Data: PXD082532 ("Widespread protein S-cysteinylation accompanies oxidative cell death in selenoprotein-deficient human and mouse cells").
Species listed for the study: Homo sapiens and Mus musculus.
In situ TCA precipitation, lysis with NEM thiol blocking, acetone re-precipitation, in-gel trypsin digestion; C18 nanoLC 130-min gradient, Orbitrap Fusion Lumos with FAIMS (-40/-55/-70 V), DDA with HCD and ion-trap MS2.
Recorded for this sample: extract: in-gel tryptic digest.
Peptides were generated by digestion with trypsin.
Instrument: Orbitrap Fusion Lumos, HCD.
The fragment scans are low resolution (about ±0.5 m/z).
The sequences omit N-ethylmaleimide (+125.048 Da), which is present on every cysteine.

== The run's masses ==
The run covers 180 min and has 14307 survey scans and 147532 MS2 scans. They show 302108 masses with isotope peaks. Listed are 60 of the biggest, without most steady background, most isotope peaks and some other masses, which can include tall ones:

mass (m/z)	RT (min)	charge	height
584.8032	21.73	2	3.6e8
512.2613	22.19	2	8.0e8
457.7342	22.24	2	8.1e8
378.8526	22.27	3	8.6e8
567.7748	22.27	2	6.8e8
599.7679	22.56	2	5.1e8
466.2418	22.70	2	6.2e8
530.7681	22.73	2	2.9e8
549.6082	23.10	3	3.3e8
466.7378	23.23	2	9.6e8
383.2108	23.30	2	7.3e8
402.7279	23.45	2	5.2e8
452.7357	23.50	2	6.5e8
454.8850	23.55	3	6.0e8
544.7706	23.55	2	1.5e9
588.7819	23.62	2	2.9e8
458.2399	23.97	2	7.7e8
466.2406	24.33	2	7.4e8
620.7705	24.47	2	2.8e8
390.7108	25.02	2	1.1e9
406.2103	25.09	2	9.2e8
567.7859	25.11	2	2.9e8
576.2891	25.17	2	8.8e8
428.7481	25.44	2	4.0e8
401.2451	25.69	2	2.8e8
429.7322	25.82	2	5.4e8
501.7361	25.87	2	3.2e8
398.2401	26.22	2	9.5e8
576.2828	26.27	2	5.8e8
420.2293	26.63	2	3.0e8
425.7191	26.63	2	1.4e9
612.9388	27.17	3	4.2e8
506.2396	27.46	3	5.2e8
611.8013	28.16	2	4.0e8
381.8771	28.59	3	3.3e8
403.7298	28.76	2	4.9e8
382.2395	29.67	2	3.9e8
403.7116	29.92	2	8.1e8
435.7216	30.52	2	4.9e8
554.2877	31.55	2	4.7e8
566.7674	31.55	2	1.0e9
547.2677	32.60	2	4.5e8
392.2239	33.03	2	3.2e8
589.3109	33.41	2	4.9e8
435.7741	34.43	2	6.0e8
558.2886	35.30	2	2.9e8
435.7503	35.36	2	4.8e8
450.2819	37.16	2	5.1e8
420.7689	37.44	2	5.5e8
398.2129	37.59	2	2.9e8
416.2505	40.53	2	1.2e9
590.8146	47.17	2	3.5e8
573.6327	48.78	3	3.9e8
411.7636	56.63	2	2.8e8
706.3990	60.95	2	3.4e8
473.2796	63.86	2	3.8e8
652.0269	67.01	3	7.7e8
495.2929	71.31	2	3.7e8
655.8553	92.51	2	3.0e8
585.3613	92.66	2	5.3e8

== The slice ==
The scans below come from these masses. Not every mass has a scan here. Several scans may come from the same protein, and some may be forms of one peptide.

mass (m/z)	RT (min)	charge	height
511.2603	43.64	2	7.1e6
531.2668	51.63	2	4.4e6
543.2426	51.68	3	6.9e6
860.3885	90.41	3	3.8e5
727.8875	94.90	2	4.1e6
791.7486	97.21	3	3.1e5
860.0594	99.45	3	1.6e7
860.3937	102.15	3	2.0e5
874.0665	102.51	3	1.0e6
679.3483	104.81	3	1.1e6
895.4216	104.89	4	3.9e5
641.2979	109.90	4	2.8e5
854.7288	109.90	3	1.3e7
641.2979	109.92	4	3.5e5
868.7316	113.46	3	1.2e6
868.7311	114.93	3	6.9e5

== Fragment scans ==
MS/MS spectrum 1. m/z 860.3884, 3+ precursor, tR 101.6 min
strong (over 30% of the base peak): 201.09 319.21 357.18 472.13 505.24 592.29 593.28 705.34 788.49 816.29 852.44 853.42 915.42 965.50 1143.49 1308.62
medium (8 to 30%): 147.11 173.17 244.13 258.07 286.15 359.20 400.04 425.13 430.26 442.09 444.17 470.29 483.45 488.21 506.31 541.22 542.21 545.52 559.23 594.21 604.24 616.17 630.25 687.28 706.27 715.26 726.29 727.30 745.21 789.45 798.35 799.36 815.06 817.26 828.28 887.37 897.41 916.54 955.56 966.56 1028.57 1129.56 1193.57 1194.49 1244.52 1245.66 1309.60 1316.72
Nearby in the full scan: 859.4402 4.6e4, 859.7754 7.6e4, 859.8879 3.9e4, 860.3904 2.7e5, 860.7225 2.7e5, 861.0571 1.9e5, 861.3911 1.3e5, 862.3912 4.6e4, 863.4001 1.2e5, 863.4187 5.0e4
First choice: AEGSDVAN(+0.98)AVLDGADCIM(+15.99)LSGETAK
Probability: 0.98
Source protein: Pyruvate kinase PKM (PKM, P14618, Homo sapiens)
What each peak is: y1+ (147.11); a2+ or b4++ (173.17); b2+ (201.09); b3+ (258.07); y3+ (319.21); y4-H2O+ (430.26); b5-H2O+ (442.09); y9++ (483.45); y5-NH3+ (488.21); y5+ (505.24); y5+ isotope (506.31); b6-H2O+ (541.22); b6+ (559.23); y6+ (592.29); y6+ isotope (593.28); b7+ (630.25); y7+ (705.34); y7+ isotope (706.27); b8-H2O+ (727.30); b8+ (745.21); b9-H2O+ (798.35); b9+ (816.29); b9+ isotope (817.26); y8+ (852.44); y8+ isotope (853.42); a10+ (887.37); b10-H2O+ (897.41); b10+ (915.42); b10+ isotope (916.54); y9+ (965.50); b11+ (1028.57); b12+ (1143.49); y10+ (1193.57); y10+ isotope (1194.49); y11+ (1308.62); y11+ isotope (1309.60)

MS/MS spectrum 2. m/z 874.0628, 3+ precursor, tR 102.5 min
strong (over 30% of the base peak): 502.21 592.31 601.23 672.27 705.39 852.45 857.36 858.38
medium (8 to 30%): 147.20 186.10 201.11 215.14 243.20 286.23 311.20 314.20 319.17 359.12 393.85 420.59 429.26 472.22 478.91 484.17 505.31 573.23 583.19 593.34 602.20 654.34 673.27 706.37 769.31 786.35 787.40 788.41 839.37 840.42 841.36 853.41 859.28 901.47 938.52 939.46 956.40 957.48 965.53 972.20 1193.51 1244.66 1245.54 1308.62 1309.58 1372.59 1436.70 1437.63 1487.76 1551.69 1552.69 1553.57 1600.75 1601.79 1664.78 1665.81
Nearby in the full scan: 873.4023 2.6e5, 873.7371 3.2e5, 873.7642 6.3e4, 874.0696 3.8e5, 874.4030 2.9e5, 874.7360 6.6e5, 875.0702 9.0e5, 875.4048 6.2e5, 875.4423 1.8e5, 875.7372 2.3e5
First choice: (+42.01)-AEGSDVANAVLDGADCIM(+15.99)LSGETAK
Probability: 0.30
Alternatives: other (prob. 0.70)
Source protein: Pyruvate kinase PKM (PKM, P14618, Homo sapiens), if the peptide is right
What each peak is: y1+ (147.20); y2-NH3+ (201.11); a2+ (215.14); b2+ (243.20); y3+ (319.17); b8++ (393.85); b10++ (478.91); b5-H2O+ (484.17); b5+ (502.21); y5+ (505.31); a6+ (573.23); b6-H2O+ (583.19); y6+ (592.31); y6+ isotope (593.34); b6+ (601.23); b6+ isotope (602.20); b7-H2O+ (654.34); b7+ (672.27); b7+ isotope (673.27); y7+ (705.39); y7+ isotope (706.37); b8-NH3+ (769.31); b8+ (786.35); b9-H2O+ (839.37); b9-H2O+ isotope (840.42); y8+ (852.45); y8+ isotope (853.41); b9+ (857.36); b9+ isotope (858.38); b10-H2O+ (938.52); b10-NH3+ (939.46); b10+ (956.40); b10+ isotope (957.48); y9+ (965.53); y10+ (1193.51); y11+ (1308.62); y11+ isotope (1309.58); y13+ (1436.70); y13+ isotope (1437.63); y14+ (1551.69); y14+ isotope (1552.69); y15+ (1664.78); y15+ isotope (1665.81)

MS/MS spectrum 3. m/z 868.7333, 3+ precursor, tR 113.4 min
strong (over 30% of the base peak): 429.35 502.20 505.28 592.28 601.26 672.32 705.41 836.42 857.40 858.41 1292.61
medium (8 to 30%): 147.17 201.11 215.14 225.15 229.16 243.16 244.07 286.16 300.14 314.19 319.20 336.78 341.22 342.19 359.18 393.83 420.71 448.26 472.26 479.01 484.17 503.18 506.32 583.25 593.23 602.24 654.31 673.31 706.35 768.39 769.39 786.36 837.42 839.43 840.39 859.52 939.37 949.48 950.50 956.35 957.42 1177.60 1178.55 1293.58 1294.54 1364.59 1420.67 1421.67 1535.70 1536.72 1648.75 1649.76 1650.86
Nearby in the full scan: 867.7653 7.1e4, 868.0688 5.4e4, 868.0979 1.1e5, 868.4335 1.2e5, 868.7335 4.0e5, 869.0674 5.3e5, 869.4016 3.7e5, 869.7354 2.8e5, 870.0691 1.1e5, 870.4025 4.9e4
First choice: (+42.01)-AEGSDVANAVLDGADCIMLSGETAK
Probability: 0.40
Alternatives: other (prob. 0.60)
Source protein: Pyruvate kinase PKM (PKM, P14618, Homo sapiens), if the peptide is right
What each peak is: y1+ (147.17); y2-NH3+ (201.11); a2+ (215.14); b2-H2O+ (225.15); b2+ (243.16); b3+ (300.14); y3+ (319.20); b7++ (336.78); a4+ (359.18); b8++ (393.83); b9++ (429.35); y4+ (448.26); b5-H2O+ (484.17); b5+ (502.20); b5+ isotope (503.18); y5+ (505.28); y5+ isotope (506.32); b6-H2O+ (583.25); y6+ (592.28); y6+ isotope (593.23); b6+ (601.26); b6+ isotope (602.24); b7-H2O+ (654.31); b7+ (672.32); b7+ isotope (673.31); y7+ (705.41); y7+ isotope (706.35); y14++ or b8-H2O+ (768.39); b8-NH3+ (769.39); b8+ (786.36); y8+ (836.42); y8+ isotope (837.42); b9-H2O+ (839.43); b9+ (857.40); b9+ isotope (858.41); b10-NH3+ (939.37); y9+ (949.48); b10+ (956.35); b10+ isotope (957.42); y10+ (1177.60); y10+ isotope (1178.55); y11+ (1292.61); y11+ isotope (1293.58); y13+ (1420.67); y13+ isotope (1421.67); y14+ (1535.70); y14+ isotope (1536.72); y15+ (1648.75); y15+ isotope (1649.76)

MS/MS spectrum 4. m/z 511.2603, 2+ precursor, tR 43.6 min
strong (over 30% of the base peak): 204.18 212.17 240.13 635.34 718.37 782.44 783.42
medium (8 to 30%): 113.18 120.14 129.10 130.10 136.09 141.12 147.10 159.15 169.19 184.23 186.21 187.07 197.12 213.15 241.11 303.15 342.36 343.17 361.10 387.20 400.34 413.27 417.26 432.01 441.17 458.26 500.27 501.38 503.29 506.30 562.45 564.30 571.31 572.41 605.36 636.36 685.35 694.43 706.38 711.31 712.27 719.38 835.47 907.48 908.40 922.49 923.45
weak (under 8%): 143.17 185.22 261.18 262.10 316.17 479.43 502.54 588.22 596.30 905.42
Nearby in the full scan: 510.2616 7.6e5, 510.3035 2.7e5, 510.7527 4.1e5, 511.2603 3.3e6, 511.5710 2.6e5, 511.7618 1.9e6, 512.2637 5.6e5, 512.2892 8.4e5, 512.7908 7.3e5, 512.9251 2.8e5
First choice: (+26.02)-VNFAM(+15.99)NVGK
Probability: 0.80
Alternatives: other (prob. 0.20)
Source protein: Pyruvate kinase PKM (PKM, P14618, Homo sapiens), if the peptide is right
What each peak is: immonium F (120.14); y1-H2O+ (129.10); y1+ (147.10); y2-H2O+ (186.21); y2+ (204.18); a2+ (212.17); b2+ (240.13); y3+ (303.15); b3+ (387.20); y4+ (417.26); b4-NH3+ (441.17); b4+ (458.26); y5+ (564.30); b5-NH3+ (588.22); b5+ (605.36); y6+ (635.34); y6+ isotope (636.36); y7+ (782.44)

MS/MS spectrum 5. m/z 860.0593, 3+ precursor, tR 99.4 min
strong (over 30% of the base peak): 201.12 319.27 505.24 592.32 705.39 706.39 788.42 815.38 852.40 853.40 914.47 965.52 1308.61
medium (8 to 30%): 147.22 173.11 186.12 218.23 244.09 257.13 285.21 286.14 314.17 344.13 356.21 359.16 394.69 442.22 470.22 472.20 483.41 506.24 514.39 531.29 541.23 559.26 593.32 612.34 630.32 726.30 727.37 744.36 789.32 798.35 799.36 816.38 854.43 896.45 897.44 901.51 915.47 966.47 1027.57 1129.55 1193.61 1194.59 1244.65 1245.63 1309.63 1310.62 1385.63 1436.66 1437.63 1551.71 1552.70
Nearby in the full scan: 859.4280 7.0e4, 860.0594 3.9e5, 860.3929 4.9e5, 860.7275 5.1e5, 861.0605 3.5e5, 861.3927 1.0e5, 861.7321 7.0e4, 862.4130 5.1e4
Against scan 1, the neutral mass is about 0.99 Da lighter. Recurring here: that scan's y5+, y6+, y7+, y8+, y9+, y9++, y10+ and y11+.
First choice: AEGSDVANAVLDGADCIM(+15.99)LSGETAK
Probability: 0.99
Source protein: Pyruvate kinase PKM (PKM, P14618, Homo sapiens)
What each peak is: y1+ (147.22); a2+ (173.11); b2+ (201.12); y2+ (218.23); y3+ (319.27); b5-H2O+ (442.22); y9++ (483.41); y5+ (505.24); y5+ isotope (506.24); b11++ (514.39); a6+ (531.29); b6-H2O+ (541.23); b6+ (559.26); y6+ (592.32); y6+ isotope (593.32); b7-H2O+ (612.34); b7+ (630.32); y7+ (705.39); y7+ isotope (706.39); b8-H2O+ (726.30); b8-NH3+ (727.37); b8+ (744.36); b9-NH3+ or b16-H2O++ (798.35); b9+ (815.38); b9+ isotope (816.38); y8+ (852.40); y8+ isotope (853.40); b10-H2O+ (896.45); b10-NH3+ (897.44); b10+ (914.47); b10+ isotope (915.47); y9+ (965.52); y9+ isotope (966.47); b11+ (1027.57); y10+ (1193.61); y10+ isotope (1194.59); y11+ (1308.61); y11+ isotope (1309.63); b15+ (1385.63); y13+ (1436.66); y14+ (1551.71); y14+ isotope (1552.70)

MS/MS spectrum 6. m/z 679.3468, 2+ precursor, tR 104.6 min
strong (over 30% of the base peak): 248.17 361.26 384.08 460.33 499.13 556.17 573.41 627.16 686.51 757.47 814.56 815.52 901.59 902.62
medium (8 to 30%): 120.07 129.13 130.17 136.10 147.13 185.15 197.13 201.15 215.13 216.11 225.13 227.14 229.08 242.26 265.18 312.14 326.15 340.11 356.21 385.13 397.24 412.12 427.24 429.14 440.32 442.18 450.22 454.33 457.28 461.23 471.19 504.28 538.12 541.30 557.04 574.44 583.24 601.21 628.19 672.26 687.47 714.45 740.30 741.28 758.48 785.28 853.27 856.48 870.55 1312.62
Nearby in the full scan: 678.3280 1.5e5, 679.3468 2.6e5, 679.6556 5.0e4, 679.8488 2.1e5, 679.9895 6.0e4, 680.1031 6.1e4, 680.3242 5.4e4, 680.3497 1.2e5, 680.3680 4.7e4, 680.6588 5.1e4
First choice: CCSGAIIVLTK
Probability: 0.99
Source protein: Pyruvate kinase PKM (PKM, P14618, Homo sapiens)
What each peak is: y1-H2O+ (129.13); y1+ (147.13); a1+ (201.15); y2+ (248.17); y3+ (361.26); a2+ (429.14); b2+ (457.28); y4+ (460.33); y4+ isotope (461.23); y5+ (573.41); y5+ isotope (574.44); b4-H2O+ (583.24); b4+ (601.21); b5+ (672.26); y6+ (686.51); y6+ isotope (687.47); y7+ (757.47); y7+ isotope (758.48); b6+ (785.28); y8+ (814.56); y8+ isotope (815.52); y9+ (901.59); y9+ isotope (902.62)

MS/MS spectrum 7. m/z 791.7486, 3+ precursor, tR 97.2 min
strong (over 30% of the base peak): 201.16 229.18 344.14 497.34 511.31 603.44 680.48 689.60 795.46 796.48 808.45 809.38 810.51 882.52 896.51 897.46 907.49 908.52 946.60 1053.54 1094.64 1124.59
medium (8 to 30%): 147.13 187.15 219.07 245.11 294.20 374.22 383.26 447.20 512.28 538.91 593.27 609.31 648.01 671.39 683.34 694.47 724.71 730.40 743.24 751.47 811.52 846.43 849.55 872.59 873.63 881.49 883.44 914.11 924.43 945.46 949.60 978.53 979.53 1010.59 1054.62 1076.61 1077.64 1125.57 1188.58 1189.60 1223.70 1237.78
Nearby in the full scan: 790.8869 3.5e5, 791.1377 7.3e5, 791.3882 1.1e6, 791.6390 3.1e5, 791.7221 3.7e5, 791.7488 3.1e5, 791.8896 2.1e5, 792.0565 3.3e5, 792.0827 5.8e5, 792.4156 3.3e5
First choice: (+42.01)-RLAPITSDPTEATAVGAVEASFK
Probability: 0.80
Alternatives: other (prob. 0.20)
Source protein: Pyruvate kinase PKM (PKM, P14618, Homo sapiens), if the peptide is right
What each peak is: y1+ (147.13); y2+ (294.20); b3+ (383.26); b9++ (497.34); b5+ (593.27); b11-H2O++ (603.44); b12++ (648.01); y6+ (680.48); b13-H2O++ (689.60); b6+ (694.47); y15-H2O++ (730.40); y7+ (751.47); y8+ (808.45); y8+ isotope (809.38); b8+ (896.51); b8+ isotope (897.46); y9+ (907.49); y9+ isotope (908.52); y10+ (978.53); b10-H2O+ (1076.61); b10+ (1094.64); b11+ (1223.70)

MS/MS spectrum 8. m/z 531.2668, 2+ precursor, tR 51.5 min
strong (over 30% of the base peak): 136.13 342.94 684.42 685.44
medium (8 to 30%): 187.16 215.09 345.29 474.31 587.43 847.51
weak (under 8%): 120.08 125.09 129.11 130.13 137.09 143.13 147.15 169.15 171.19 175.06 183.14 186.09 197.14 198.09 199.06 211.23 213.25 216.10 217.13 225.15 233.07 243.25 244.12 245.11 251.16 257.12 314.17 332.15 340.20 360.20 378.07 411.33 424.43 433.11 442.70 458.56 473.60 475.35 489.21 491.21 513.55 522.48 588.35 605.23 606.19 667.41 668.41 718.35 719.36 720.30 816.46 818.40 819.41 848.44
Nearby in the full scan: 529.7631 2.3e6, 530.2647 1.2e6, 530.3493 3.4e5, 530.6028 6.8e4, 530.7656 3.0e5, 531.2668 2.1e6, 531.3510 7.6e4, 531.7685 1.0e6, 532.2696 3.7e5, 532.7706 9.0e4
First choice: (+42.01)-GDYPLEAVR
Probability: 0.80
Alternatives: other (prob. 0.20)
Source protein: Pyruvate kinase PKM (PKM, P14618, Homo sapiens), if the peptide is right
What each peak is: immonium Y (136.13); a2+ (187.16); b2-H2O+ (197.14); b2+ (215.09); y6++ (342.94); y3+ (345.29); b3-H2O+ (360.20); b3+ (378.07); y4+ (474.31); y5+ (587.43); b5+ (588.35); y6-NH3+ (667.41); y6-NH3+ isotope (668.41); y6+ (684.42); y6+ isotope (685.44); y7+ (847.51); y7+ isotope (848.44)

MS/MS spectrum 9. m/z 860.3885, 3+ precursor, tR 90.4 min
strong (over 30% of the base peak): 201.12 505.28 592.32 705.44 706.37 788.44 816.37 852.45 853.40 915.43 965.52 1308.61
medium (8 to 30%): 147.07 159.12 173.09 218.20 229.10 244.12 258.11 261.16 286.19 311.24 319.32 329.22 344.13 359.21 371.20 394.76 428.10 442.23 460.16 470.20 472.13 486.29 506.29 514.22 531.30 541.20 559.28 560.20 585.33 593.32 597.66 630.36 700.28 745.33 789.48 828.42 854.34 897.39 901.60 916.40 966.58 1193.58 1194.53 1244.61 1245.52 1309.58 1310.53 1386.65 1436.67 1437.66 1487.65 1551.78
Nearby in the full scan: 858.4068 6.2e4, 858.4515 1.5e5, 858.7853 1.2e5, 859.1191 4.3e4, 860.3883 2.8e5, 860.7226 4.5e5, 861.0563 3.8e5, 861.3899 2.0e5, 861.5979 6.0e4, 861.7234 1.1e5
Same precursor as scan 1, but 11 min earlier. Shared peaks include that scan's y3+, y5+, y6+, y7+, y8+, y9+, y10+ and y11+.
First choice: AEGSDVAN(+0.98)AVLDGADCIM(+15.99)LSGETAK
Probability: 0.98
Source protein: Pyruvate kinase PKM (PKM, P14618, Homo sapiens)
What each peak is: y1+ (147.07); a2+ (173.09); b2+ (201.12); y2+ (218.20); b3+ (258.11); y3+ (319.32); b5-H2O+ (442.23); b5+ (460.16); y5+ (505.28); y5+ isotope (506.29); a6+ (531.30); b6-H2O+ (541.20); b6+ (559.28); b6+ isotope (560.20); y6+ (592.32); y6+ isotope (593.32); b7+ (630.36); y7+ (705.44); y7+ isotope (706.37); b8+ (745.33); b9+ (816.37); y8+ (852.45); y8+ isotope (853.40); b10-H2O+ (897.39); b10+ (915.43); b10+ isotope (916.40); y9+ (965.52); y9+ isotope (966.58); y10+ (1193.58); y10+ isotope (1194.53); y11+ (1308.61); y11+ isotope (1309.58); b15+ (1386.65); y13+ (1436.67); y14+ (1551.78)

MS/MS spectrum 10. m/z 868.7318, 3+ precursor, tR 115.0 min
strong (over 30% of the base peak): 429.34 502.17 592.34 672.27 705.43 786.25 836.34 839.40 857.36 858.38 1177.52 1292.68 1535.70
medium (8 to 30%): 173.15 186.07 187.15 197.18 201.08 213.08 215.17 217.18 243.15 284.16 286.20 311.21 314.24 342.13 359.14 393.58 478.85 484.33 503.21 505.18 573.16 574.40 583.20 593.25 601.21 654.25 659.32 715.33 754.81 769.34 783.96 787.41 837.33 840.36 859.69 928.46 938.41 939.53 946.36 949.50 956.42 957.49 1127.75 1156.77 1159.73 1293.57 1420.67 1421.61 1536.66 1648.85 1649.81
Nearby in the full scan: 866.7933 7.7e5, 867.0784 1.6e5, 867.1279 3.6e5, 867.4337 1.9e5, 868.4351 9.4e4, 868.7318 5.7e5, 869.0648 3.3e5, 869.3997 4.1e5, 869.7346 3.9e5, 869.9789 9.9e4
First choice: (+42.01)-AEGSDVANAVLDGADCIMLSGETAK
Probability: 0.30
Alternatives: other (prob. 0.70)
Source protein: Pyruvate kinase PKM (PKM, P14618, Homo sapiens), if the peptide is right
What each peak is: y2-NH3+ (201.08); a2+ (215.17); b2+ (243.15); a4+ (359.14); b9++ (429.34); b10++ (478.85); b5+ (502.17); b5+ isotope (503.21); y5+ (505.18); b6-H2O+ (583.20); y6+ (592.34); y6+ isotope (593.25); b6+ (601.21); b7-H2O+ (654.25); b7+ (672.27); y7+ (705.43); b8-NH3+ (769.34); b8+ (786.25); b8+ isotope (787.41); y8+ (836.34); y8+ isotope (837.33); b9-H2O+ (839.40); b9+ (857.36); b9+ isotope (858.38); a10+ (928.46); b10-H2O+ (938.41); b10-H2O+ isotope (939.53); y9+ (949.50); b10+ (956.42); y10+ (1177.52); y11+ (1292.68); y11+ isotope (1293.57); y13+ (1420.67); y13+ isotope (1421.61); y14+ (1535.70); y14+ isotope (1536.66); y15+ (1648.85); y15+ isotope (1649.81)

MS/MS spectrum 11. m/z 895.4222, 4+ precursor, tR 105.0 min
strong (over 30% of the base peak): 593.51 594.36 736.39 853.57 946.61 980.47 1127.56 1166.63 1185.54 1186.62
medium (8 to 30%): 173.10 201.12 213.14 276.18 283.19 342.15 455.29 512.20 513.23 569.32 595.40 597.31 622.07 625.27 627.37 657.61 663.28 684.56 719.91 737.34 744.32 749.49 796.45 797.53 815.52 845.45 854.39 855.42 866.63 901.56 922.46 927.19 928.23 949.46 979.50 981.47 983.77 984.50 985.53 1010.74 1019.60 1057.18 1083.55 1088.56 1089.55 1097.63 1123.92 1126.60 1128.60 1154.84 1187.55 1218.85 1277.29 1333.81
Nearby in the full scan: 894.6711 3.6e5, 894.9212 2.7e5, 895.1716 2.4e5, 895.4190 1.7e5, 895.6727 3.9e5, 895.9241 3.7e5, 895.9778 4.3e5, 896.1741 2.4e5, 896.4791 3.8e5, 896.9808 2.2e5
Relative to scan 5, this peptide measures about 1000.50 Da heavier. The peaks in common include scan 5's b2+, b8+ and b9+. Moved by the same mass, divided by the ion's charge: that scan's y2+ to 1218.85 (y11+ here), y9++ to 983.77 (y18++ here).
First choice: AEGSDVANAVLDGADCIM(+15.99)LSGETAKGDYPLEAVR
Probability: 0.90
Source protein: Pyruvate kinase PKM (PKM, P14618, Homo sapiens)
What each peak is: b2+ (201.12); y6+ (684.56); b8+ (744.32); b9+ (815.52); y16++ (853.57); y25+++ (922.46); y17++ (927.19); y18++ (983.77); y9+ (1019.60); b21-H2O++ (1057.18); y19++ (1097.63); y11+ (1218.85)

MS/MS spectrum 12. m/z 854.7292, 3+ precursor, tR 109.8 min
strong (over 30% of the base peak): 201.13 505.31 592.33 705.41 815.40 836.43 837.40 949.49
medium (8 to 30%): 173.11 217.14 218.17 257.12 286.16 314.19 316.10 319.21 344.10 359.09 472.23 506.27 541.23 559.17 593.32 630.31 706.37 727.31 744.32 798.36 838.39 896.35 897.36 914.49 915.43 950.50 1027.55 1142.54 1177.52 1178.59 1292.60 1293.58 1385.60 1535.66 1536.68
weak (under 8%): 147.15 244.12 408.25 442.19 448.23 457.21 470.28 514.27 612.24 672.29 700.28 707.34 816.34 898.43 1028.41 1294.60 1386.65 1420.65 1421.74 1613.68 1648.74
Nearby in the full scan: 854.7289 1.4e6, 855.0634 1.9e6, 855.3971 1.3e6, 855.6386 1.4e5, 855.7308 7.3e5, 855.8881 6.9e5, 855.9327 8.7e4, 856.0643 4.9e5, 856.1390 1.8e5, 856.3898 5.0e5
Relative to scan 5, this peptide measures about 15.99 Da lighter. Shared peaks include scan 5's b11++, b15+, y1+, y2+, y3+, y5+, y6+ and y7+. Shifted by that mass: scan 5's y8+ to 836.43, y9+ to 949.49, y10+ to 1177.52, y11+ to 1292.60, y13+ to 1420.65.
First choice: AEGSDVANAVLDGADCIMLSGETAK
Probability: 0.99
Source protein: Pyruvate kinase PKM (PKM, P14618, Homo sapiens)
What each peak is: y1+ (147.15); a2+ (173.11); b2+ (201.13); y2+ (218.17); y3+ (319.21); b9++ (408.25); b5-H2O+ (442.19); y4+ (448.23); y5+ (505.31); y5+ isotope (506.27); b11++ (514.27); b6-H2O+ (541.23); b6+ (559.17); y6+ (592.33); y6+ isotope (593.32); b7-H2O+ (612.24); b7+ (630.31); y7+ (705.41); y7+ isotope (706.37); b8-NH3+ (727.31); b8+ (744.32); b9-NH3+ or b16-H2O++ (798.36); b9+ (815.40); b9+ isotope (816.34); y8+ (836.43); y8+ isotope (837.40); b10-H2O+ (896.35); b10-NH3+ (897.36); b10-NH3+ isotope (898.43); b10+ (914.49); b10+ isotope (915.43); y9+ (949.49); y9+ isotope (950.50); b11+ (1027.55); b11+ isotope (1028.41); b12+ (1142.54); y10+ (1177.52); y10+ isotope (1178.59); y11+ (1292.60); y11+ isotope (1293.58); b15+ (1385.60); b15+ isotope (1386.65); y13+ (1420.65); y13+ isotope (1421.74); y14+ (1535.66); y14+ isotope (1536.68); b16+ (1613.68); y15+ (1648.74)

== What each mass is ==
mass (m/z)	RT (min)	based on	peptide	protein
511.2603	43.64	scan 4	(+26.02)-VNFAM(+15.99)NVGK (uncertain)	PKM, if the peptide is right
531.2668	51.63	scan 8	(+42.01)-GDYPLEAVR (uncertain)	PKM, if the peptide is right
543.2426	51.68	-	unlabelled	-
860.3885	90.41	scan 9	AEGSDVAN(+0.98)AVLDGADCIM(+15.99)LSGETAK	PKM
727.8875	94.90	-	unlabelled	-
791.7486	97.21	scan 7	(+42.01)-RLAPITSDPTEATAVGAVEASFK (uncertain)	PKM, if the peptide is right
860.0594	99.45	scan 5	AEGSDVANAVLDGADCIM(+15.99)LSGETAK	PKM
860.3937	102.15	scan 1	AEGSDVAN(+0.98)AVLDGADCIM(+15.99)LSGETAK	PKM
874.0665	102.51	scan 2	(+42.01)-AEGSDVANAVLDGADCIM(+15.99)LSGETAK (only a guess)	PKM, if the peptide is right
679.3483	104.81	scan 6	CCSGAIIVLTK	PKM
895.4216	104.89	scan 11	AEGSDVANAVLDGADCIM(+15.99)LSGETAKGDYPLEAVR	PKM
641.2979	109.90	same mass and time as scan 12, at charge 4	AEGSDVANAVLDGADCIMLSGETAK	PKM
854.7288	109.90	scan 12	AEGSDVANAVLDGADCIMLSGETAK	PKM
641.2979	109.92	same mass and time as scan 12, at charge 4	AEGSDVANAVLDGADCIMLSGETAK	PKM
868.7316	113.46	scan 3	(+42.01)-AEGSDVANAVLDGADCIMLSGETAK (only a guess)	PKM, if the peptide is right
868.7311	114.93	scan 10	(+42.01)-AEGSDVANAVLDGADCIMLSGETAK (only a guess)	PKM, if the peptide is right

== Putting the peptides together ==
- Scans 1, 5, 6, 9, 11 and 12: 3 peptides of Pyruvate kinase PKM (PKM, P14618, Homo sapiens). These scans cover residues 343-376 and 423-433 of its 531 residues. Scans 2, 3, 4, 7, 8 and 10 may belong here too.